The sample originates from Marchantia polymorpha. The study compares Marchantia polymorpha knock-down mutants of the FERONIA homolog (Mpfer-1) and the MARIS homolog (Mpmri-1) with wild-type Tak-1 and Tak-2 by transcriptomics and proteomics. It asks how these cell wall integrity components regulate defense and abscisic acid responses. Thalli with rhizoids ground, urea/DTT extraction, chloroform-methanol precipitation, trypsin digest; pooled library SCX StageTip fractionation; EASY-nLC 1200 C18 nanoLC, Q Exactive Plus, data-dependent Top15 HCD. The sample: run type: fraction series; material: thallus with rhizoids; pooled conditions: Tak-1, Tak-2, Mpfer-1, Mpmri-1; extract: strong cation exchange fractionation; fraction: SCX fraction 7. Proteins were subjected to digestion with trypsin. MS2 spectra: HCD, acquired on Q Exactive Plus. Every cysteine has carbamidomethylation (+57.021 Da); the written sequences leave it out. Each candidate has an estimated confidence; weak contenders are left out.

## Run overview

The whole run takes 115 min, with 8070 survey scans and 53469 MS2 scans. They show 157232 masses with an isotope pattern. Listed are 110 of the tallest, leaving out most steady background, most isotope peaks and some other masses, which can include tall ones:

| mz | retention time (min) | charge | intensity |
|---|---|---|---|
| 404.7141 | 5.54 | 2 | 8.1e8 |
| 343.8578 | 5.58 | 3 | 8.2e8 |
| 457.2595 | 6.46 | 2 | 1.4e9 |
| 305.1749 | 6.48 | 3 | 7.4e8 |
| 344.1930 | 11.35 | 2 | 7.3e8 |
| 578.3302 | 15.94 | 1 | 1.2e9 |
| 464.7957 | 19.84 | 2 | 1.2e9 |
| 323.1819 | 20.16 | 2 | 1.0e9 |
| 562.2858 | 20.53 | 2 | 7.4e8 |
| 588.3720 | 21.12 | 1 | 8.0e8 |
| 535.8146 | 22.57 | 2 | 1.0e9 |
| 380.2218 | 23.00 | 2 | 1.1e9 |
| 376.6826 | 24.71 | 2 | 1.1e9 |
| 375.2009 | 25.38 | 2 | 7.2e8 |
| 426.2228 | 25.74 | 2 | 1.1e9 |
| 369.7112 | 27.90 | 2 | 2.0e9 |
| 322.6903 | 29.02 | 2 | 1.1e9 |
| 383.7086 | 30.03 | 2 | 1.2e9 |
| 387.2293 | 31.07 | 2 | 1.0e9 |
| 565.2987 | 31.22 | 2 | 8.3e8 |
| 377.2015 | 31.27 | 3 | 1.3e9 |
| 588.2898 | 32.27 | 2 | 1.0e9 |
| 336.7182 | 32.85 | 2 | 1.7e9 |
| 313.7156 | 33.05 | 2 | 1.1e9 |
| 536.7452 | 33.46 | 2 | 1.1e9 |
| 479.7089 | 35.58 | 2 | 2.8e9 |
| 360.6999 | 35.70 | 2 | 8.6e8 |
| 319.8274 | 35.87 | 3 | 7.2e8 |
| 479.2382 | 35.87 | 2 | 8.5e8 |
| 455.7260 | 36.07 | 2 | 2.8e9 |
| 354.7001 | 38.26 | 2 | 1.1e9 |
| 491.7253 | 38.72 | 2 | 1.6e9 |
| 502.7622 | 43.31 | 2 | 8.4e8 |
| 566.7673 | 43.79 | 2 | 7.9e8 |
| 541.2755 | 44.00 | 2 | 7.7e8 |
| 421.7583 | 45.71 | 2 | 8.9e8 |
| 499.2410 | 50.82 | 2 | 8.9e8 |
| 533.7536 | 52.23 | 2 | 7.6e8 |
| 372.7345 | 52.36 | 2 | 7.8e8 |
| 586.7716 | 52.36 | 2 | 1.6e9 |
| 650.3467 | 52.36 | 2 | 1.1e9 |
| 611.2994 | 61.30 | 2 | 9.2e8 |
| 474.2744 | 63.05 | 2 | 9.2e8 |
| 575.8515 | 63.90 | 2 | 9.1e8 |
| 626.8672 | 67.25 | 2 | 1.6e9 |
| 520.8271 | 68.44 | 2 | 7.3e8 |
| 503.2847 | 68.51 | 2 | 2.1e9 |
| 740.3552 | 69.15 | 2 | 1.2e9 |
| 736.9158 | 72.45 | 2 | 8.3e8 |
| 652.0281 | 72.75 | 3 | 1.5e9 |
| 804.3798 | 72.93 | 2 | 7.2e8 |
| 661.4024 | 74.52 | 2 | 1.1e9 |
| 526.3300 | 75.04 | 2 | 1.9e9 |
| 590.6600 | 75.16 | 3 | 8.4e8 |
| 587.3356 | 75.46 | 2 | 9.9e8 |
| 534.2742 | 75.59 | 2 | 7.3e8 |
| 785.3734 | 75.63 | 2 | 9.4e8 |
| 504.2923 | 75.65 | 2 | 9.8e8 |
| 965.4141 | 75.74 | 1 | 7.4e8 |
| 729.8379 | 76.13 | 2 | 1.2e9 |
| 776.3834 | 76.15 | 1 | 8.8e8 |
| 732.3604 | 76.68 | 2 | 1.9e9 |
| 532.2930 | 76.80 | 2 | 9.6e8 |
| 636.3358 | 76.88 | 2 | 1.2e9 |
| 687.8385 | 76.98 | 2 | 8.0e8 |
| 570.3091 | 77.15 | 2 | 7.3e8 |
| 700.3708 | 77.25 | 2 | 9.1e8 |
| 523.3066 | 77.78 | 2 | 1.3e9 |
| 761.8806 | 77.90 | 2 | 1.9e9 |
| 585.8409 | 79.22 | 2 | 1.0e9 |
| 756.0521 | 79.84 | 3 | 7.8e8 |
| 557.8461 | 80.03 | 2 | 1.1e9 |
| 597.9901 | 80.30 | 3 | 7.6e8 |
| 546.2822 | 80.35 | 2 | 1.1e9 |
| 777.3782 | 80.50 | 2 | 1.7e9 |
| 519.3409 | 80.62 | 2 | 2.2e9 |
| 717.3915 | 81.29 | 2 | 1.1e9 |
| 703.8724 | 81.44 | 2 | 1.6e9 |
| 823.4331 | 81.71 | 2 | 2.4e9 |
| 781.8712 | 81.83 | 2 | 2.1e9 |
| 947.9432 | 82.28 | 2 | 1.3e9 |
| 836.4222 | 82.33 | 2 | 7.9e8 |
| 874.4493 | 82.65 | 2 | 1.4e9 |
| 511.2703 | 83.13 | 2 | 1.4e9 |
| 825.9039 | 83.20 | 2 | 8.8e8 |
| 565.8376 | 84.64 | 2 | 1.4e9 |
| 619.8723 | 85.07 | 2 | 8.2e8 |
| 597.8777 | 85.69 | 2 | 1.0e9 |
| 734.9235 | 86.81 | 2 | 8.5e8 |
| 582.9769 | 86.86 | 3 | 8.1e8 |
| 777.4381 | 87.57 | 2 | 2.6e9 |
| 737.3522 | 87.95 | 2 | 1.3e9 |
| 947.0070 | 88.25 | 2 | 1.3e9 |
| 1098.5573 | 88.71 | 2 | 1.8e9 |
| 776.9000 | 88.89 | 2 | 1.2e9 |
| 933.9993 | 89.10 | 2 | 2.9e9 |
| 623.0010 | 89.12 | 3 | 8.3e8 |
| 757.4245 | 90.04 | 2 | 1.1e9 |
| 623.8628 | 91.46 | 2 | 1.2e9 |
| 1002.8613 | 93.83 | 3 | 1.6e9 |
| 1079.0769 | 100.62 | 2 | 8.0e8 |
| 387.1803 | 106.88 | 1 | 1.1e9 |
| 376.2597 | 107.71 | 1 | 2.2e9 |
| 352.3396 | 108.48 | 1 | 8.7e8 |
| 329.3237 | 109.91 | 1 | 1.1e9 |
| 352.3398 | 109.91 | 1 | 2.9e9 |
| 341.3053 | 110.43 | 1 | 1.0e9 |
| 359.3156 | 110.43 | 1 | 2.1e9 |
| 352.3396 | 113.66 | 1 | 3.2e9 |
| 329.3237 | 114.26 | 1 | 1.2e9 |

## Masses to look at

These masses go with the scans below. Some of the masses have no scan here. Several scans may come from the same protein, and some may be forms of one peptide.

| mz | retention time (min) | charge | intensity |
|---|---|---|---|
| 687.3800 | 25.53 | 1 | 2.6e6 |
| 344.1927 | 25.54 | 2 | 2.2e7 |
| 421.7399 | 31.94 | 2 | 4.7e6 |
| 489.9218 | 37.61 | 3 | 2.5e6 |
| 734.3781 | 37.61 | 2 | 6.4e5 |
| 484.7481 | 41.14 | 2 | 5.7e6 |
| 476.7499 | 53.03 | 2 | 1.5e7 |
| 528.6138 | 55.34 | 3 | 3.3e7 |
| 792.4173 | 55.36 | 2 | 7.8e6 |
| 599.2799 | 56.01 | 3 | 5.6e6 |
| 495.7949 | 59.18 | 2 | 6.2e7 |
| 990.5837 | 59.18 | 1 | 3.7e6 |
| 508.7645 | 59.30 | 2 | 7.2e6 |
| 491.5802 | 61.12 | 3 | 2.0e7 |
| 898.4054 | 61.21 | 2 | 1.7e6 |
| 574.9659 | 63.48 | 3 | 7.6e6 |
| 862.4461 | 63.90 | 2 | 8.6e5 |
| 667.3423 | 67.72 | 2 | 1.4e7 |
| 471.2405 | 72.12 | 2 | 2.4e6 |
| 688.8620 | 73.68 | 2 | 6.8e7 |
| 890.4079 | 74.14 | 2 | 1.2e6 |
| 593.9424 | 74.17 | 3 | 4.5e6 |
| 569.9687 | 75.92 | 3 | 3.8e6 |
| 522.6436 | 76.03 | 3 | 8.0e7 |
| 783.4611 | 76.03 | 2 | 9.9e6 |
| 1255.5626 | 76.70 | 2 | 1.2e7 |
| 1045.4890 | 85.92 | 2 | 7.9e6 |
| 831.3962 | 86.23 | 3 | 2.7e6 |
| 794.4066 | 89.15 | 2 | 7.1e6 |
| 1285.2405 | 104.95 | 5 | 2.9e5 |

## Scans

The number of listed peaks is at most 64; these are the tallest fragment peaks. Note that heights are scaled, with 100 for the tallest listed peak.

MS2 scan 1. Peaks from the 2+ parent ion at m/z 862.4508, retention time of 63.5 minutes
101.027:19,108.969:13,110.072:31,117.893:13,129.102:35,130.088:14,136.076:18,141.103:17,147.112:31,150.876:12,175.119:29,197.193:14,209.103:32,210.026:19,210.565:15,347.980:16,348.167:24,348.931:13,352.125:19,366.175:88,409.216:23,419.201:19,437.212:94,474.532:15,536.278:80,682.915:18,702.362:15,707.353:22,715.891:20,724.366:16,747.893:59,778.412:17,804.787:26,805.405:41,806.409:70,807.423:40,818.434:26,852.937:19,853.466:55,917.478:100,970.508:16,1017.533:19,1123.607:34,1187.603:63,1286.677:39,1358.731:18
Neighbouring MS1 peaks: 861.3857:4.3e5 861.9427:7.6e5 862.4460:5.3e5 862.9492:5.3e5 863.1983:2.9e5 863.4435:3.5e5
Fragment annotation: 917.478 y8; 437.212 b4; 366.175 b3; 536.278 b5; 806.409 b8; 1187.603 y11; 747.893 y14++; 805.405 y15++; 1286.677 y12; 129.102 y1-H2O; 1123.607 y11-CH4SO; 209.103 internal HA; 110.072 Imm-H; 147.112 y1; 348.167 b3-H2O; 409.216 a4; 707.353 b7; 715.891 y14-CH4SO++; 419.201 b4-H2O; 852.937 parent-H2O++; 130.088 y1-NH3
Candidate: LDHAVGNVPNLM(+15.99)EAVK with an M+1 precursor (confidence 98%)

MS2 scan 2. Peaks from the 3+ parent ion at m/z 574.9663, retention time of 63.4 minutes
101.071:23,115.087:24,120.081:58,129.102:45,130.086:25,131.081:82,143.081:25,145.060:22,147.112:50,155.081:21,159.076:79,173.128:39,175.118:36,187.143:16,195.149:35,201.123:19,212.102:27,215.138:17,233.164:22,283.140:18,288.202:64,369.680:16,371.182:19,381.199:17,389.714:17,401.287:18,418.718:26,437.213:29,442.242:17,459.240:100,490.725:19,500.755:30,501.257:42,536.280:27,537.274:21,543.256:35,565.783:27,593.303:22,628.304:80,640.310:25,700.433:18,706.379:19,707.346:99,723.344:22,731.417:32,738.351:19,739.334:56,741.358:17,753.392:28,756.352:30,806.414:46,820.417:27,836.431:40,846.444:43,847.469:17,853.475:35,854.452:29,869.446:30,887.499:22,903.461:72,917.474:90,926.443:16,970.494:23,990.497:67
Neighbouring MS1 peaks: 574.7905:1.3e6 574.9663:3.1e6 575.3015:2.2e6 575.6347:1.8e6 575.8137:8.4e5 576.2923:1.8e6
Fragment annotation: 459.240 y8++; 707.346 b7; 917.474 y8; 903.461 b9; 147.112 y1; 806.414 b8; 129.102 y1-H2O; 853.475 y8-CH4SO; 437.213 b4; 536.280 b5; 820.417 y7; 130.086 y1-NH3; 593.303 b6; 537.274 y15+++; 706.379 y6; 201.123 a2
Candidate: LDHAVGNVPNLM(+15.99)EAVK (confidence 99%)

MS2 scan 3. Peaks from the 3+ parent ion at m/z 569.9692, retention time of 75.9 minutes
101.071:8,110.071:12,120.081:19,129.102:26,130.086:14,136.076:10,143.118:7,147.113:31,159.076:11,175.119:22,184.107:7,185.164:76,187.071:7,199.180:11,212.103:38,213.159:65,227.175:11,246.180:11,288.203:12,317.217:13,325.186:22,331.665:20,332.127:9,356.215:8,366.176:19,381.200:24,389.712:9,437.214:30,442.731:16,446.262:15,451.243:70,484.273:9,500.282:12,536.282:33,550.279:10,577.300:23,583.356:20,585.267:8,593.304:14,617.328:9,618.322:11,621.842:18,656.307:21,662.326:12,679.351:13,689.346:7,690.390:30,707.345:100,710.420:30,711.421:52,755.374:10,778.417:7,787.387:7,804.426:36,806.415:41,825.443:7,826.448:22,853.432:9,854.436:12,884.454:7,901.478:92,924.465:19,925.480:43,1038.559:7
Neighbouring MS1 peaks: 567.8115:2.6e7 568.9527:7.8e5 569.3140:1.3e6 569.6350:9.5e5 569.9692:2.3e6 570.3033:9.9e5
Fragment annotation: 707.345 b7; 901.478 y8; 451.243 y8++; 806.415 b8; 212.103 internal PN; 804.426 y7; 536.282 b5; 147.113 y1; 437.214 b4; 690.390 y6; 129.102 y1-H2O; 577.300 y5; 325.186 internal PNL; 656.307 internal PNLMEA; 366.176 b3; 442.731 y8-NH3++; 446.262 y4; 593.304 b6; 130.086 y1-NH3; 679.351 a7; 317.217 y3; 110.071 Imm-H; 246.180 y2; 332.127 internal MEA; 585.267 internal PNLME; 778.417 a8; 184.107 internal PN-CO; 884.454 y8-NH3
Candidate: LDHAVGNVPNLMEAVK with an M+1 precursor (confidence 99%)

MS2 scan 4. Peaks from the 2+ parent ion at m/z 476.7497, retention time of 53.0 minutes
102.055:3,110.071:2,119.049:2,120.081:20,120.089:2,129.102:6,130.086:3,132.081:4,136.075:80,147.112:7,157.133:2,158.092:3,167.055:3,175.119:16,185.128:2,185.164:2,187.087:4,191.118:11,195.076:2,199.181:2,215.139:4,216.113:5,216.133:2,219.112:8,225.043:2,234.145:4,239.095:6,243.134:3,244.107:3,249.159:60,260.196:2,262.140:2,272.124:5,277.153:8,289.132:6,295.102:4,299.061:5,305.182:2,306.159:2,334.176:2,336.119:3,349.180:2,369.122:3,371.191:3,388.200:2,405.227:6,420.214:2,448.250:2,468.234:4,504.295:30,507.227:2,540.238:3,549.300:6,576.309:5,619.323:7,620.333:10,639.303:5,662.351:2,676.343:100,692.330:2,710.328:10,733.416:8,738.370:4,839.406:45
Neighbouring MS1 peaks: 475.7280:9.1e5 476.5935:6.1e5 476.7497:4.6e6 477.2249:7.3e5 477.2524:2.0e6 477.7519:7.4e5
Fragment annotation: 676.343 y6; 136.075 Imm-Y; 249.159 a2; 839.406 y7; 504.295 y4; 175.119 y1; 277.153 b2; 619.323 y5; 405.227 y3; 289.132 y2-NH3; 272.124 internal GDV; 468.234 parent-NH3++; 336.119 internal YGD; 158.092 y1-NH3; 371.191 internal GDVV; 306.159 y2; 388.200 y3-NH3; 334.176 b3
Candidate: LYGDVVMR (confidence 99%)

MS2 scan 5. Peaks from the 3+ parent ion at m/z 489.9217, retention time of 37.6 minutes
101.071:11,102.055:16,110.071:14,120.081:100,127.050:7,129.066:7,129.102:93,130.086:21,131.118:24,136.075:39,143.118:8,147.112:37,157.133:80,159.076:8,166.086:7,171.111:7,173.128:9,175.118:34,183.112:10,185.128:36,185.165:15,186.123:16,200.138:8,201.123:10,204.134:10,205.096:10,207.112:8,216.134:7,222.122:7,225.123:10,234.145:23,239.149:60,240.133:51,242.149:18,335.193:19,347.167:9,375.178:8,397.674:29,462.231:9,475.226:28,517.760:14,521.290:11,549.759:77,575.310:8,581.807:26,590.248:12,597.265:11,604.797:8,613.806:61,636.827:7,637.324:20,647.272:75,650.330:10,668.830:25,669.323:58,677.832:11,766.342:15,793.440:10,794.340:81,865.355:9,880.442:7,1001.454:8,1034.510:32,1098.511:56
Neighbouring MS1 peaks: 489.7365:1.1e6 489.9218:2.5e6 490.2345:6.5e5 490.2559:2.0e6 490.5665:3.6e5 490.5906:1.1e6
Fragment annotation: 120.081 Imm-F; 129.102 y1-H2O; 549.759 y10++; 613.806 y11++; 669.323 y12-NH3++; 1098.511 y10; 147.112 y1; 1034.510 b9; 581.807 y11-CH4SO++; 668.830 y12-H2O++; 234.145 y2; 130.086 y1-NH3; 335.193 y3; 242.149 b2; 102.055 Imm-E; 517.760 b9++; 101.071 Imm-Q; 521.290 y5; 677.832 y12++; 650.330 y6; 225.123 b2-NH3; 604.797 y11-H2O++; 1001.454 y9; 216.134 y2-H2O; 880.442 y8-CH4SO
Candidate: IQKPGFM(+15.99)ESVTSK (confidence 99%)
Further peaks fit a co-eluting peptide: ALFGDQGDR [z=2] - 175.118 y1; 185.128 b2; 347.167 y3; 475.226 y4; 590.248 y5; 647.272 y6; 794.340 y7

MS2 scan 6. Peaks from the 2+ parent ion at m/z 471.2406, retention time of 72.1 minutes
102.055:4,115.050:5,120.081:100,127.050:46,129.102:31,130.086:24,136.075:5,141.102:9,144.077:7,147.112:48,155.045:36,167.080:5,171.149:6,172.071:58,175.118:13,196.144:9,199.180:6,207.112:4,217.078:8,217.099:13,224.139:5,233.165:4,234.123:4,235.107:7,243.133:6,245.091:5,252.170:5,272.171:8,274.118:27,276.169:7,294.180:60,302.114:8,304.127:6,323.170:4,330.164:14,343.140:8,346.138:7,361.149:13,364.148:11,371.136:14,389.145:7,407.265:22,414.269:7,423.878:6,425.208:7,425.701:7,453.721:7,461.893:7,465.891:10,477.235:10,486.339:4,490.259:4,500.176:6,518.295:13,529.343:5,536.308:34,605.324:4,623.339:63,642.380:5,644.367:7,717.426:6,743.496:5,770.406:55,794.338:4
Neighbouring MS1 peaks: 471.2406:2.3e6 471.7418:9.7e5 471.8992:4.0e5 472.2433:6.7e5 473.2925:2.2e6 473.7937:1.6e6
Fragment annotation: 120.081 Imm-F; 623.339 y5; 294.180 y2; 172.071 b2; 770.406 y6; 147.112 y1; 155.045 b2-NH3; 536.308 y4; 129.102 y1-H2O; 130.086 y1-NH3; 407.265 y3; 330.164 internal SEL; 217.099 internal FS-H2O; 518.295 y4-H2O; 364.148 internal FSE; 477.235 internal FSEL; 302.114 b3-NH3; 235.107 internal FS; 389.145 b4-NH3; 346.138 internal FSE-H2O; 276.169 y2-H2O; 144.077 a2; 243.133 internal EL; 207.112 internal FS-CO; 605.324 y5-H2O; 102.055 Imm-E
Candidate: GNFSELFK (confidence 99%)

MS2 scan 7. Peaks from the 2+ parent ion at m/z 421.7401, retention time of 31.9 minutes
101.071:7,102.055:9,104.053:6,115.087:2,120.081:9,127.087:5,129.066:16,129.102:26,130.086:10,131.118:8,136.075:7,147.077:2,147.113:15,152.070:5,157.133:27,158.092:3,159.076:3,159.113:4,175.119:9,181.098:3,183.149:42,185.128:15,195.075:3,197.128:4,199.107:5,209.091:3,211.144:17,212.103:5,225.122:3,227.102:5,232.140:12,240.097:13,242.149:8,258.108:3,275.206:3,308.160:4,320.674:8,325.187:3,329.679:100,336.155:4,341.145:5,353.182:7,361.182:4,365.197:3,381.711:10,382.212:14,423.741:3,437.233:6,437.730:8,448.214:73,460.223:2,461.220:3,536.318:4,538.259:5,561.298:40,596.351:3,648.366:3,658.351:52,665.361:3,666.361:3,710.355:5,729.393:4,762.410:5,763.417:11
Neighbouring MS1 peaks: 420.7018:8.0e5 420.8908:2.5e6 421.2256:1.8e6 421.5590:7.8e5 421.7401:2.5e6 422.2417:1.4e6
Fragment annotation: 329.679 y6++; 448.214 y4; 658.351 y6; 183.149 internal PL-CO; 561.298 y5; 157.133 a2; 211.144 internal PL; 185.128 b2; 232.140 y2; 175.119 y1; 102.055 Imm-E; 320.674 y6-H2O++; 361.182 y3; 729.393 y7; 365.197 y7++; 158.092 y1-NH3
Candidate: LAPLSEGR (confidence 99%)

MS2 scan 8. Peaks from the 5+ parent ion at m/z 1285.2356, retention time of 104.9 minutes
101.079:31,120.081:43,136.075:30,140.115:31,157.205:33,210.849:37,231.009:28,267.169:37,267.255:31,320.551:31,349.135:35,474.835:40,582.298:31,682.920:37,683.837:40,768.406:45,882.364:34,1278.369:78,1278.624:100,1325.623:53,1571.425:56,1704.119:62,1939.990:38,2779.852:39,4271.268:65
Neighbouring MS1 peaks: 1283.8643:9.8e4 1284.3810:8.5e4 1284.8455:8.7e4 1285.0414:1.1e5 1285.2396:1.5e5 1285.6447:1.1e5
Fragment annotation: none
Candidate: unknown

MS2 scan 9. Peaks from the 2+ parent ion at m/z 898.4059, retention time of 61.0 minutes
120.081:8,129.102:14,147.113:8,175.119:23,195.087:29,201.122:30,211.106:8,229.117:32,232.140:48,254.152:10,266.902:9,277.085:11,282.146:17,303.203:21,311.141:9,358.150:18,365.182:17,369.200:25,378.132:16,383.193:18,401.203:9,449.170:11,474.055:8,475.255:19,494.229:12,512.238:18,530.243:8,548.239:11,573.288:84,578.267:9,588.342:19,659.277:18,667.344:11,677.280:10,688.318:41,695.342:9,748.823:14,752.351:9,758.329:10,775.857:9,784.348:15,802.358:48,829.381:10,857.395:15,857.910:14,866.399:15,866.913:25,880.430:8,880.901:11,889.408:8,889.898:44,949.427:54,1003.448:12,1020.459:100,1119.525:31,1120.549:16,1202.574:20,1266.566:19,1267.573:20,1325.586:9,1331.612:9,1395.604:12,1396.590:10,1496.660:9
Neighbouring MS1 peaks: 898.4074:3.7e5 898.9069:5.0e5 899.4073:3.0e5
Fragment annotation: 1020.459 y9; 573.288 y5; 949.427 y8; 232.140 y2; 802.358 y7; 889.898 parent-NH3++; 688.318 y6; 229.117 b2; 1119.525 y10; 201.122 a2; 195.087 internal HG; 369.200 y3; 175.119 y1; 1202.574 y11-CH4SO; 1267.573 y11 isotope; 1266.566 y11; 383.193 b4-H2O; 512.238 b5-H2O; 659.277 b6-H2O; 282.146 b3-H2O; 378.132 internal TEM(+15.99); 784.348 y14++; 748.823 y13++; 1003.448 y9-NH3; 1395.604 y12; 277.085 internal EM(+15.99); 449.170 internal ATEM(+15.99); 677.280 b6; 829.381 b8-H2O; 758.329 b7-H2O; 401.203 b4; 1331.612 y12-CH4SO; 752.351 y14-CH4SO++; 1496.660 y13; 120.081 Imm-F; 889.408 parent-H2O++; 211.106 b2-H2O; 530.243 b5
Candidate: EVATEM(+15.99)VAFNN(+0.98)GFHGR (confidence 99%)

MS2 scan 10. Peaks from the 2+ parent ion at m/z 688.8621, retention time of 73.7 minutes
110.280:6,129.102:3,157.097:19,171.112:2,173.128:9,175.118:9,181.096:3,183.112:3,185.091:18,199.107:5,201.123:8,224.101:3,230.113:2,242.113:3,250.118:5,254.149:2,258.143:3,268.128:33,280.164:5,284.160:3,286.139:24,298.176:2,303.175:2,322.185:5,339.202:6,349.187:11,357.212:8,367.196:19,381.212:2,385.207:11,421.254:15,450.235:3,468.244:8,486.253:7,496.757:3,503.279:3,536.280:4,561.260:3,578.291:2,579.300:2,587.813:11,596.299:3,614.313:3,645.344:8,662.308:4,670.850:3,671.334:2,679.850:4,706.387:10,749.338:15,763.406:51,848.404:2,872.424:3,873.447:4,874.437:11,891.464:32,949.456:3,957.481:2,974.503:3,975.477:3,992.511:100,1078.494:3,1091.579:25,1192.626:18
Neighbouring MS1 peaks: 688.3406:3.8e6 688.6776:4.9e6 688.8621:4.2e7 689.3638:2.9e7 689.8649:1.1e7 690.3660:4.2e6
Fragment annotation: 992.511 y9; 763.406 y7; 268.128 b3-H2O; 891.464 y8; 1091.579 y10; 286.139 b3; 367.196 b4-H2O; 157.097 a2; 1192.626 y11; 185.091 b2; 421.254 y3; 874.437 y8-NH3; 587.813 y11-H2O++; 385.207 b4; 706.387 y6; 173.128 internal TV-CO; 175.118 y1; 468.244 b5-H2O; 357.212 a4; 645.344 y12++; 201.123 internal TV; 486.253 b5; 199.107 internal PT; 322.185 y2; 280.164 internal PTV-H2O; 873.447 y8-H2O; 536.280 y4; 679.850 parent-H2O++; 975.477 y9-NH3; 496.757 y9++; 183.112 internal TV-H2O; 258.143 a3; 596.299 b6-H2O; 181.096 internal PT-H2O; 974.503 y9-H2O; 614.313 b6; 230.113 internal TQ; 298.176 internal PTV; 171.112 internal GL; 671.334 b7
Candidate: SPTVTQGGLDVFR (confidence 99%)

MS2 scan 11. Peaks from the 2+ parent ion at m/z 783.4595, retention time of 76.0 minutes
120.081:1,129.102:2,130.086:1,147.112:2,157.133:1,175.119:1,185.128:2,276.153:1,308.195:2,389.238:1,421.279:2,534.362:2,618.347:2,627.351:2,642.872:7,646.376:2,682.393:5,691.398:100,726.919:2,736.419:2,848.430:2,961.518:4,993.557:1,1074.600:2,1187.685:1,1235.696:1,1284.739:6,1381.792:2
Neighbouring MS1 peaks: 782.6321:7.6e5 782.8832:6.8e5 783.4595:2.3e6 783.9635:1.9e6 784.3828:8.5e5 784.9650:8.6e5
Fragment annotation: 691.398 y12++; 642.872 y11++; 1284.739 y11; 682.393 y12-H2O++; 961.518 y8; 1074.600 y9; 726.919 y13++; 848.430 y7; 147.112 y1; 129.102 y1-H2O; 421.279 internal PPLI; 646.376 y5; 1381.792 y12; 185.128 b2; 308.195 internal PPL; 534.362 internal PPLII; 1187.685 y10; 157.133 a2; 276.153 y2; 389.238 y3; 130.086 y1-NH3
Candidate: LAPPLIISDKELEK (confidence 99%)

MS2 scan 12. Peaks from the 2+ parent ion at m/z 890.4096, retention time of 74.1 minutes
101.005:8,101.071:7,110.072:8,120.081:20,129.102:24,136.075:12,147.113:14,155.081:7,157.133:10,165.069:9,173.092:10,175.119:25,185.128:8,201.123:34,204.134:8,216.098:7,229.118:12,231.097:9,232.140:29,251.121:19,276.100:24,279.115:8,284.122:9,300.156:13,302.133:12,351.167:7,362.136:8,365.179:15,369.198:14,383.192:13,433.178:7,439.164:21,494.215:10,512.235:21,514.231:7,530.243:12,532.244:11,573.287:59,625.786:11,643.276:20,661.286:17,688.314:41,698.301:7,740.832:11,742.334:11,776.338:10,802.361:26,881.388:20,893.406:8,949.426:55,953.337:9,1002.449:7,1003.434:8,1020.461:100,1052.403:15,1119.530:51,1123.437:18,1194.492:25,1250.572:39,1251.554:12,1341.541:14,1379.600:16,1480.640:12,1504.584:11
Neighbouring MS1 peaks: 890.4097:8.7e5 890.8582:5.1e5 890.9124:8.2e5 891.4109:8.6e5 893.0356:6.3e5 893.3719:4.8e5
Against scan 9, the neutral mass is about 15.99 Da lighter. The peaks in common include scan 9's y2, y3, y5, y6, y7, y8, y9 and y10. Shifted by that mass, divided by the ion's charge: scan 9's b6 to 661.286, y11 to 1250.572, y12 to 1379.600, y13++ to 740.832.
Fragment annotation: 1020.461 y9; 573.287 y5; 949.426 y8; 1119.530 y10; 688.314 y6; 1250.572 y11; 201.123 a2; 232.140 y2; 802.361 y7; 175.119 y1; 512.235 b5-H2O; 120.081 Imm-F; 643.276 b6-H2O; 661.286 b6; 1379.600 y12; 369.198 y3; 300.156 b3; 383.192 b4-H2O; 530.243 b5; 302.133 internal ATE; 229.118 b2; 742.334 b7-H2O; 740.832 y13++; 625.786 y11++; 173.092 internal AT; 284.122 internal ATE-H2O; 231.097 internal TE; 110.072 Imm-H; 362.136 internal TEM; 1003.434 y9-NH3; 155.081 internal AT-H2O
Candidate: EVATEMVAFNN(+0.98)GFHGR (confidence 99%)

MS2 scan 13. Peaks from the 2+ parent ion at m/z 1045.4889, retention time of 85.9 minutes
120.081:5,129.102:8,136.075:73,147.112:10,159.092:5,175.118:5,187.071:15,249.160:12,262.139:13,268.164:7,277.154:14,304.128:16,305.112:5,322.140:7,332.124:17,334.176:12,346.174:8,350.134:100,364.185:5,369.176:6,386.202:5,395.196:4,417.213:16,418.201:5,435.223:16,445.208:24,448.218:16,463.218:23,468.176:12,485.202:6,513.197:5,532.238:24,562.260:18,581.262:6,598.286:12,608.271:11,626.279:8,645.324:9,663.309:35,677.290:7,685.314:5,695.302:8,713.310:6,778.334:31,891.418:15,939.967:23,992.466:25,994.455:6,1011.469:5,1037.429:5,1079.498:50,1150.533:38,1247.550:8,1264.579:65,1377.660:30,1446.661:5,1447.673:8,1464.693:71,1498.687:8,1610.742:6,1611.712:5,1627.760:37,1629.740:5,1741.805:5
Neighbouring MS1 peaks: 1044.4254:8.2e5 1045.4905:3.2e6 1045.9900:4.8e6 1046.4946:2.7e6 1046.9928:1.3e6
Fragment annotation: 350.134 b3; 136.075 Imm-Y; 1464.693 y13; 1264.579 y11; 1079.498 y9; 1150.533 y10; 1627.760 y14; 663.309 y5; 778.334 y6; 1377.660 y12; 992.466 y8; 445.208 b4-H2O; 463.218 b4; 562.260 y4; 332.124 b3-H2O; 435.223 a4; 448.218 y3; 187.071 b2; 891.418 y7; 277.154 internal YL; 262.139 y2; 249.160 internal YL-CO; 598.286 a5; 334.176 internal GYL; 608.271 b5-H2O; 147.112 y1; 1447.673 y13-NH3; 695.302 b6-H2O; 1247.550 y11-NH3; 129.102 y1-H2O; 346.174 internal LYS-H2O; 626.279 b5; 322.140 a3; 713.310 b6; 1610.742 y14-NH3; 994.455 b9-NH3; 685.314 a6; 1011.469 b9; 364.185 internal LYS; 159.092 Imm-W; 386.202 internal SLNA
Candidate: EGYLYSLNASTLDTNWDK (confidence 99%)

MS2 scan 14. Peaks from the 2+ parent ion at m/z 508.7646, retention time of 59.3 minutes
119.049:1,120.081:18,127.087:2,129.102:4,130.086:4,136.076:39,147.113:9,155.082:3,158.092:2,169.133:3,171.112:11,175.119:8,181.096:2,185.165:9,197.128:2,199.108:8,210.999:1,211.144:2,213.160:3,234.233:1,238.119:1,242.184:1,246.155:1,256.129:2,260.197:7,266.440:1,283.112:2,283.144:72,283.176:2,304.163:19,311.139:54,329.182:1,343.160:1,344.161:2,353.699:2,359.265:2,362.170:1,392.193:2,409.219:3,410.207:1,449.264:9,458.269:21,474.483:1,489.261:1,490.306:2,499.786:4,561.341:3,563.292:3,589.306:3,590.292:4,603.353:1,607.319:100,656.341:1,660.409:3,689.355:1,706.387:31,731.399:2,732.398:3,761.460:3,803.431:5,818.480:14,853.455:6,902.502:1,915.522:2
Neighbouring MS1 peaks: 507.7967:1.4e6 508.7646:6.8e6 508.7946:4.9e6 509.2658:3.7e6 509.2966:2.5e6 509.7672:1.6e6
Fragment annotation: 607.319 y5; 283.144 a2; 311.139 b2; 136.076 Imm-Y; 706.387 y6; 304.163 y5++; 120.081 Imm-F; 175.119 y1; 853.455 y7; 590.292 b5-H2O; 589.306 y5-H2O; 409.219 y3; 169.133 internal VP-CO; 353.699 y6++; 197.128 internal VP; 344.161 internal PTY-H2O; 392.193 b3-H2O; 158.092 y1-NH3; 410.207 b3; 246.155 y2; 689.355 y6-NH3; 362.170 internal PTY
Candidate: YFVPTYAR (confidence 99%)
Further peaks fit a co-eluting peptide: TPGTVAMVLK [z=2] - 147.113 y1; 199.108 b2; 256.129 b3; 260.197 y2; 359.265 y3; 490.306 y4; 561.341 y5; 660.409 y6; 761.460 y7; 818.480 y8

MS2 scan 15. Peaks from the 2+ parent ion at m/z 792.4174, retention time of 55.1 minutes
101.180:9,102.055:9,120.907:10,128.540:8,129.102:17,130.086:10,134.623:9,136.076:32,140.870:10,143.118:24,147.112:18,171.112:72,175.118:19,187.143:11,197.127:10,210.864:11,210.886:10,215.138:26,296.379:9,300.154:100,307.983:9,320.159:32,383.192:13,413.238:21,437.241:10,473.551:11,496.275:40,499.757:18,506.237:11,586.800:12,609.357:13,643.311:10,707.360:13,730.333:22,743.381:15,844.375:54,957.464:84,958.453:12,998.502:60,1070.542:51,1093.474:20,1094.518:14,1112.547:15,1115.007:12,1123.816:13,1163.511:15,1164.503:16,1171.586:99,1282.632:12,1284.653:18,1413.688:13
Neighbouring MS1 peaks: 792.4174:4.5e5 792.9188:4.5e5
Fragment annotation: 300.154 b3; 1171.586 y10; 957.464 y8; 171.112 b2; 844.375 y7; 1070.542 y9; 496.275 b5-H2O; 215.138 internal IT; 143.118 a2; 730.333 y6; 413.238 b4; 147.112 y1; 129.102 y1-H2O; 609.357 b6-H2O; 707.360 y12++; 187.143 internal IT-CO; 130.086 y1-NH3; 197.127 internal IT-H2O; 102.055 Imm-E
Candidate: VAEITILNSHTEEK (confidence 99%)

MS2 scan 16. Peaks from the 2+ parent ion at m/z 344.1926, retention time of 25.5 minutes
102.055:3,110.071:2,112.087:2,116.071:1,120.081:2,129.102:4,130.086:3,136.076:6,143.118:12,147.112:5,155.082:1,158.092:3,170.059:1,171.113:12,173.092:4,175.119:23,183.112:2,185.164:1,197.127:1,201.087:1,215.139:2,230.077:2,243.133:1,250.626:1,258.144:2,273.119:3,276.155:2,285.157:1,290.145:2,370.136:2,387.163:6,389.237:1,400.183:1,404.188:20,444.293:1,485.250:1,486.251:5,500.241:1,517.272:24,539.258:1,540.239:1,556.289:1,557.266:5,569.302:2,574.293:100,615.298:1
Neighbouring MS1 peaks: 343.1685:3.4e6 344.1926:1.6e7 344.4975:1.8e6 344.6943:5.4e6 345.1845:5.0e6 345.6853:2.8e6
Fragment annotation: 574.293 y6; 517.272 y5; 175.119 y1; 171.113 b2; 143.118 a2; 557.266 y6-NH3; 158.092 y1-NH3; 273.119 y2-NH3; 290.145 y2; 112.087 Imm-R-NH3; 285.157 b4; 250.626 y5-NH3++; 500.241 y5-NH3
Candidate: LGGGLDR (confidence 98%)

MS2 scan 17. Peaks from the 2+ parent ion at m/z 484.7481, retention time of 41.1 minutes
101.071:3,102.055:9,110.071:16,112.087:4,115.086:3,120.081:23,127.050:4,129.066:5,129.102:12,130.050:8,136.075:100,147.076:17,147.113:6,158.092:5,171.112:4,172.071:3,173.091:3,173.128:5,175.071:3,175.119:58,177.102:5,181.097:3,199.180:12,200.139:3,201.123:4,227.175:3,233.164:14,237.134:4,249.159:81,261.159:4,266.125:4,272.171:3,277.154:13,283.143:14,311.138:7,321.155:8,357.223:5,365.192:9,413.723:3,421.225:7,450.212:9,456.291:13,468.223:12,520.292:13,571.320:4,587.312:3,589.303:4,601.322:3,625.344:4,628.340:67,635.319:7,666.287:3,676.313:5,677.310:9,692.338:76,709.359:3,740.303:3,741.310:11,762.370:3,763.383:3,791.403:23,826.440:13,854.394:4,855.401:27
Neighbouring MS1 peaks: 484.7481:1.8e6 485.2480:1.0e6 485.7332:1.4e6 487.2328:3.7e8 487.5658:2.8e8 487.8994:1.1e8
Relative to scan 4, this peptide measures about 16.00 Da heavier. Shared peaks include that scan's b2 and y1. Moved by the same mass: scan 4's y3 to 421.225, y4 to 520.292, y5 to 635.319, y6 to 692.338, y7 to 855.401.
Fragment annotation: 136.075 Imm-Y; 249.159 a2; 692.338 y6; 628.340 y6-CH4SO; 175.119 y1; 855.401 y7; 791.403 y7-CH4SO; 456.291 y4-CH4SO; 520.292 y4; 277.154 b2; 635.319 y5; 421.225 y3; 158.092 y1-NH3; 357.223 y3-CH4SO; 112.087 Imm-R-NH3; 571.320 y5-CH4SO
Candidate: LYGDVVM(+15.99)R (confidence 99%)

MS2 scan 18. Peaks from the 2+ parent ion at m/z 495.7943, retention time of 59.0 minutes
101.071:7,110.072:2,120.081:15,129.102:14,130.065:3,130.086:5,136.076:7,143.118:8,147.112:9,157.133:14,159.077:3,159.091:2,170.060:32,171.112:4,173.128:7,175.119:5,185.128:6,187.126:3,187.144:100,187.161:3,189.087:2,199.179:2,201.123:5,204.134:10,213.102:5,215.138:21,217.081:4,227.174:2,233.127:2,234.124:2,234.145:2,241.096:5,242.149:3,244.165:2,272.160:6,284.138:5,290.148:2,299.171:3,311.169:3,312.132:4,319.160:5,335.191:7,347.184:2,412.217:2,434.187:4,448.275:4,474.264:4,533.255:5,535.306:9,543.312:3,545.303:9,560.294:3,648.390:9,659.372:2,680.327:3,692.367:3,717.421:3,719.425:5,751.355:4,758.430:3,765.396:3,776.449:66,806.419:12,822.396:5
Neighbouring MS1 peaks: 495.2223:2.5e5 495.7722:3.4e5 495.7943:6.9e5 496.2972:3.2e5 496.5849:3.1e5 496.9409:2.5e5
Fragment annotation: 187.144 a2; 776.449 y8; 215.138 b2; 129.102 y1-H2O; 157.133 internal AL-CO; 535.306 y5; 147.112 y1; 648.390 y6; 143.118 internal LG-CO; 335.191 y3; 173.128 internal LS-CO; 272.160 b3; 185.128 internal AL; 201.123 internal LS; 719.425 y7; 130.086 y1-NH3; 448.275 y4; 171.112 internal LG; 242.149 internal LGA; 543.312 b6; 234.145 y2; 189.087 internal TS; 244.165 a3
Candidate: TLGALSLTSK (confidence 99%)

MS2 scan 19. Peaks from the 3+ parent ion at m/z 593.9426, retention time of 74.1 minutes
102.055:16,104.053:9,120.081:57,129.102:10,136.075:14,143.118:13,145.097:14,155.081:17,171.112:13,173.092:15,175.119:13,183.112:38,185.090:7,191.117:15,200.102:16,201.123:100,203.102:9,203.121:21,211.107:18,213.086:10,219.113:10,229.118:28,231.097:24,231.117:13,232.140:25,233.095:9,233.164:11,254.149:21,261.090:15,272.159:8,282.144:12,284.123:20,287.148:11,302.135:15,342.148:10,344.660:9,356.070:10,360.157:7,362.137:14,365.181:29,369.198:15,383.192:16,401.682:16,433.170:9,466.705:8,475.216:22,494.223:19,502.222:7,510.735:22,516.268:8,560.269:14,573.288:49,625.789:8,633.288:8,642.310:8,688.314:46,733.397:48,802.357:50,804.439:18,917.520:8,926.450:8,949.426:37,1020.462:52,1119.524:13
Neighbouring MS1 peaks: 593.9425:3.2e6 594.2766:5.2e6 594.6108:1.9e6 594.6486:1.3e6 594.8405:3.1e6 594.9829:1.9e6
Same neutral mass as scan 12, in a different charge state and at about the same time. The peaks in common include scan 12's y3, y5, y6, y7, y8, y9, y10 and y11++.
Fragment annotation: 201.123 a2; 120.081 Imm-F; 1020.462 y9; 802.357 y7; 573.288 y5; 688.314 y6; 949.426 y8; 229.118 b2; 232.140 y2; 231.097 internal TE; 475.216 y8++; 510.735 y9++; 203.121 internal MV-CO; 284.123 internal ATE-H2O; 494.223 y13+++; 211.107 b2-H2O; 155.081 internal AT-H2O; 383.192 b4-H2O; 401.682 y7++; 102.055 a1; 261.090 internal EM; 302.135 internal ATE; 173.092 internal AT; 369.198 y3; 191.117 internal AF-CO; 362.137 internal TEM; 560.269 y10++; 145.097 internal AT-CO; 143.118 internal VA-CO; 231.117 internal MV; 171.112 internal VA; 175.119 y1; 1119.524 y10; 282.144 b3-H2O; 287.148 y5++; 219.113 internal AF; 213.086 internal TE-H2O; 342.148 internal EMV-H2O; 104.053 Imm-M; 203.102 internal TE-CO; 344.660 y6++; 233.095 internal EM-CO; 625.789 y11++; 272.159 a3; 466.705 y8-NH3++; 516.268 y4; 502.222 y9-NH3++; 360.157 internal EMV
Candidate: EVATEMVAFNN(+0.98)GFHGR (confidence 99%)

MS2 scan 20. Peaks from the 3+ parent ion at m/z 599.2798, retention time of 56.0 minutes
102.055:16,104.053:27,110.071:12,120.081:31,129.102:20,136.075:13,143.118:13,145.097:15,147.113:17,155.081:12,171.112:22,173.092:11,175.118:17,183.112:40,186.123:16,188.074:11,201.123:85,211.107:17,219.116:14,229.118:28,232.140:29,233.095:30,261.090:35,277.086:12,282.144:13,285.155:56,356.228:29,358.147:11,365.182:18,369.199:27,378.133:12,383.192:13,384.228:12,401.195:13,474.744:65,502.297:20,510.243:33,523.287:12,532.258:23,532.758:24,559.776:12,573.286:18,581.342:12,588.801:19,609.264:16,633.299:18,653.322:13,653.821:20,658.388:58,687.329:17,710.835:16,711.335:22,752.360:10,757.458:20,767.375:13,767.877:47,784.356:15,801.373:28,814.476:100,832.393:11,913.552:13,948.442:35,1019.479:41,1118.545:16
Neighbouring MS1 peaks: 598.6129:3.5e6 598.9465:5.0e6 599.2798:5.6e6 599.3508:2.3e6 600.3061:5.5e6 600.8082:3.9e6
Fragment annotation: 201.123 a2; 1019.479 y9; 948.442 y8; 510.243 y9++; 120.081 Imm-F; 232.140 y2; 801.373 y7; 229.118 b2; 104.053 Imm-M; 369.199 y3; 573.286 y5; 633.299 y11++; 175.118 y1; 687.329 y6; 211.107 b2-H2O; 1118.545 y10; 102.055 a1; 401.195 y7++; 282.144 b3-H2O; 383.192 b4-H2O; 559.776 y10++; 378.133 internal TEM(+15.99); 110.071 Imm-H
Candidate: EVATEM(+15.99)VAFNNGFHGR with an M+1 precursor (confidence 99%)

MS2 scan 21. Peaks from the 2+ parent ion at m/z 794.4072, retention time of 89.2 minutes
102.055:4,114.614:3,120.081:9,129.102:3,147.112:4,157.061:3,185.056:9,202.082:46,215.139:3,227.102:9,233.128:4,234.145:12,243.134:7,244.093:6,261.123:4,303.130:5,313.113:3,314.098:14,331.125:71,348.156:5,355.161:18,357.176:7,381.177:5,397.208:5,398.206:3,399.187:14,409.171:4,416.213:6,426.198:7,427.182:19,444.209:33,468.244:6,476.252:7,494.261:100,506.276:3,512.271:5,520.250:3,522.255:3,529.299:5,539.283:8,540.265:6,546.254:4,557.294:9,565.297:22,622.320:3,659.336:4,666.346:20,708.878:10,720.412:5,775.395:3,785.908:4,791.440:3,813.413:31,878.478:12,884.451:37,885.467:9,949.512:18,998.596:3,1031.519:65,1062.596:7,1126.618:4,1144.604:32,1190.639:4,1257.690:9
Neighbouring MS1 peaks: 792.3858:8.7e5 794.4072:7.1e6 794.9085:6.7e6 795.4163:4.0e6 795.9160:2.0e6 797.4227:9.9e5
Fragment annotation: 494.261 y4; 331.125 b3; 1031.519 y9; 202.082 b2; 884.451 y8; 444.209 b4; 1144.604 y10; 813.413 y7; 565.297 y5; 666.346 y6; 427.182 b4-NH3; 314.098 b3-NH3; 234.145 y2; 185.056 b2-NH3; 1257.690 y11; 557.294 b5; 120.081 Imm-F; 539.283 b5-H2O; 243.134 internal EL; 476.252 y4-H2O; 357.176 internal NEL; 426.198 b4-H2O; 244.093 internal NE; 416.213 a4; 540.265 b5-NH3; 348.156 internal PYS; 303.130 a3; 397.208 y3; 529.299 a5; 102.055 Imm-E; 147.112 y1; 233.128 internal PY-CO; 261.123 internal PY; 129.102 y1-H2O; 313.113 b3-H2O; 775.395 b7; 398.206 y7-H2O++; 215.139 internal EL-CO
Candidate: SNELLFAFTAPYSK (confidence 99%)

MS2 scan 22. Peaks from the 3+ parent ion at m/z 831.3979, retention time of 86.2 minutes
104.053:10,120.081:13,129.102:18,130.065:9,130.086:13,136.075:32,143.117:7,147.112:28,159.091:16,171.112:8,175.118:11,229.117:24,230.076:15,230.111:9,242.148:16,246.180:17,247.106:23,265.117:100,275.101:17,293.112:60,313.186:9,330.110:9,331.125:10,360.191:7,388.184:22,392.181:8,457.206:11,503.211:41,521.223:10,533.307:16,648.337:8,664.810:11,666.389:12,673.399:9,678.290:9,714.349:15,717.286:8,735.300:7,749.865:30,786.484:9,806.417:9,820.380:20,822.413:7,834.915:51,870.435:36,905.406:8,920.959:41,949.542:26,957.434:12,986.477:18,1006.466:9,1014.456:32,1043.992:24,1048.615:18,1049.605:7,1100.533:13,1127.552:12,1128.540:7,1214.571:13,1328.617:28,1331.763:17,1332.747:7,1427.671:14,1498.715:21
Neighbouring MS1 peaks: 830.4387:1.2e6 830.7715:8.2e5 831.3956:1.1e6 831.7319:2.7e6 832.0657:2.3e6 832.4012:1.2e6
Fragment annotation: 265.117 a2; 293.112 b2; 834.915 y16++; 503.211 b4-H2O; 920.959 y18++; 870.435 y17++; 1014.456 y9; 136.075 Imm-Y; 749.865 y14++; 147.112 y1; 1328.617 y12; 229.117 internal LD; 1043.992 y20++; 388.184 b3-H2O; 1498.715 y14; 820.380 y7; 986.477 y19++; 129.102 y1-H2O; 275.101 b2-H2O; 246.180 y2; 533.307 y4; 159.091 Imm-W; 242.148 internal AGI; 714.349 y13++; 1427.671 y13; 130.086 y1-NH3; 1214.571 y11; 1100.533 y21++; 1127.552 y10; 957.434 y8; 664.810 y12++; 521.223 b4; 104.053 Imm-M; 806.417 y15++; 313.186 internal AGIA; 230.111 internal TAG; 648.337 y5; 392.181 internal YLD; 171.112 internal GI; 143.117 internal GI-CO; 735.300 b6-H2O
Candidate: EYLDMTAGIAVNSLGHGDDTWVK (confidence 99%)

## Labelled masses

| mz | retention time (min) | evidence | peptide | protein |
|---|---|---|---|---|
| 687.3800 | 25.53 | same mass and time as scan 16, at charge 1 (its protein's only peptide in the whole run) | LGGGLDR | Leucine-rich repeat-containing N-terminal plant-type domain-containing protein (A0A176VK54) (rests on one peptide) |
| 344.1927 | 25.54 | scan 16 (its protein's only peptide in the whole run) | LGGGLDR | Leucine-rich repeat-containing N-terminal plant-type domain-containing protein (A0A176VK54) (rests on one peptide) |
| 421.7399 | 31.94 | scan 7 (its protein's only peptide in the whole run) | LAPLSEGR | Rieske domain-containing protein (A0AAF6BUY4) (rests on one peptide) |
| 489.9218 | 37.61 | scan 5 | IQKPGFM(+15.99)ESVTSK | Uncharacterized protein (A0A176WDP0) |
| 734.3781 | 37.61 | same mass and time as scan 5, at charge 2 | IQKPGFM(+15.99)ESVTSK | Uncharacterized protein (A0A176WDP0) |
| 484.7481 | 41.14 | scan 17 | LYGDVVM(+15.99)R | 4-hydroxyphenylpyruvate dioxygenase (A0A176WRF3) |
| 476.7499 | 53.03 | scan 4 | LYGDVVMR | 4-hydroxyphenylpyruvate dioxygenase (A0A176WRF3) |
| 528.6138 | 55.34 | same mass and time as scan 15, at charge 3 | VAEITILNSHTEEK | PsbP C-terminal domain-containing protein (A0AAF6AK13) |
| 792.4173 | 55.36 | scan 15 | VAEITILNSHTEEK | PsbP C-terminal domain-containing protein (A0AAF6AK13) |
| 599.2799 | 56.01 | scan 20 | EVATEM(+15.99)VAFNNGFHGR with an M+1 precursor | Uncharacterized protein (A0A176WDP0) |
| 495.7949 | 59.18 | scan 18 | TLGALSLTSK | Uncharacterized protein (A0A176WDP0) |
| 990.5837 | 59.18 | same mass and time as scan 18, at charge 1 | TLGALSLTSK | Uncharacterized protein (A0A176WDP0) |
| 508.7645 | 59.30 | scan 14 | YFVPTYAR | Uncharacterized protein (A0A176WDP0) |
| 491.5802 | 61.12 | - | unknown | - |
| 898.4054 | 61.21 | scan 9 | EVATEM(+15.99)VAFNN(+0.98)GFHGR | Uncharacterized protein (A0A176WDP0) |
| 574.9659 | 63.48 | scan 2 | LDHAVGNVPNLM(+15.99)EAVK | 4-hydroxyphenylpyruvate dioxygenase (A0A176WRF3) |
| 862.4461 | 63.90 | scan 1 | LDHAVGNVPNLM(+15.99)EAVK with an M+1 precursor | 4-hydroxyphenylpyruvate dioxygenase (A0A176WRF3) |
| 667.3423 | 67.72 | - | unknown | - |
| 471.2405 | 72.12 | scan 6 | GNFSELFK | 4-hydroxyphenylpyruvate dioxygenase (A0A176WRF3) |
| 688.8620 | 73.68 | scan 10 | SPTVTQGGLDVFR | PsbP C-terminal domain-containing protein (A0AAF6AK13) |
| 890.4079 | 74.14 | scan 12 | EVATEMVAFNN(+0.98)GFHGR | Uncharacterized protein (A0A176WDP0) |
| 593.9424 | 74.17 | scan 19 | EVATEMVAFNN(+0.98)GFHGR | Uncharacterized protein (A0A176WDP0) |
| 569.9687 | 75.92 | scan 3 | LDHAVGNVPNLMEAVK with an M+1 precursor | 4-hydroxyphenylpyruvate dioxygenase (A0A176WRF3) |
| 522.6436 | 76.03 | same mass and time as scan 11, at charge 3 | LAPPLIISDKELEK | Uncharacterized protein (A0A176WDP0) |
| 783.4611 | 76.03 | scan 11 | LAPPLIISDKELEK | Uncharacterized protein (A0A176WDP0) |
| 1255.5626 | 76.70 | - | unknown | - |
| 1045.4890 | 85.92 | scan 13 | EGYLYSLNASTLDTNWDK | PsbP C-terminal domain-containing protein (A0AAF6AK13) |
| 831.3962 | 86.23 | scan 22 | EYLDMTAGIAVNSLGHGDDTWVK | Uncharacterized protein (A0A176WDP0) |
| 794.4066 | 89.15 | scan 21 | SNELLFAFTAPYSK | 4-hydroxyphenylpyruvate dioxygenase (A0A176WRF3) |
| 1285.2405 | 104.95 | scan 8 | unknown | - |

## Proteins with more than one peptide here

- Scans 1, 2, 3, 4, 6, 17 and 21: 4 peptides of 4-hydroxyphenylpyruvate dioxygenase (AXG93_1587s1030, A0A176WRF3). These scans cover residues 211-224, 301-308, 338-353 and 536-543 of its 558 residues.
- Scans 5, 9, 11, 12, 14, 18, 19, 20 and 22: 6 peptides of Uncharacterized protein (AXG93_1962s1670, A0A176WDP0). These scans cover residues 94-101, 121-143, 220-245, 394-406 and 468-481 of its 495 residues.
- Scans 10, 13 and 15: 3 peptides of PsbP C-terminal domain-containing protein (Mp_1g00680, A0AAF6AK13). These scans cover residues 226-239, 254-266 and 276-293 of its 325 residues.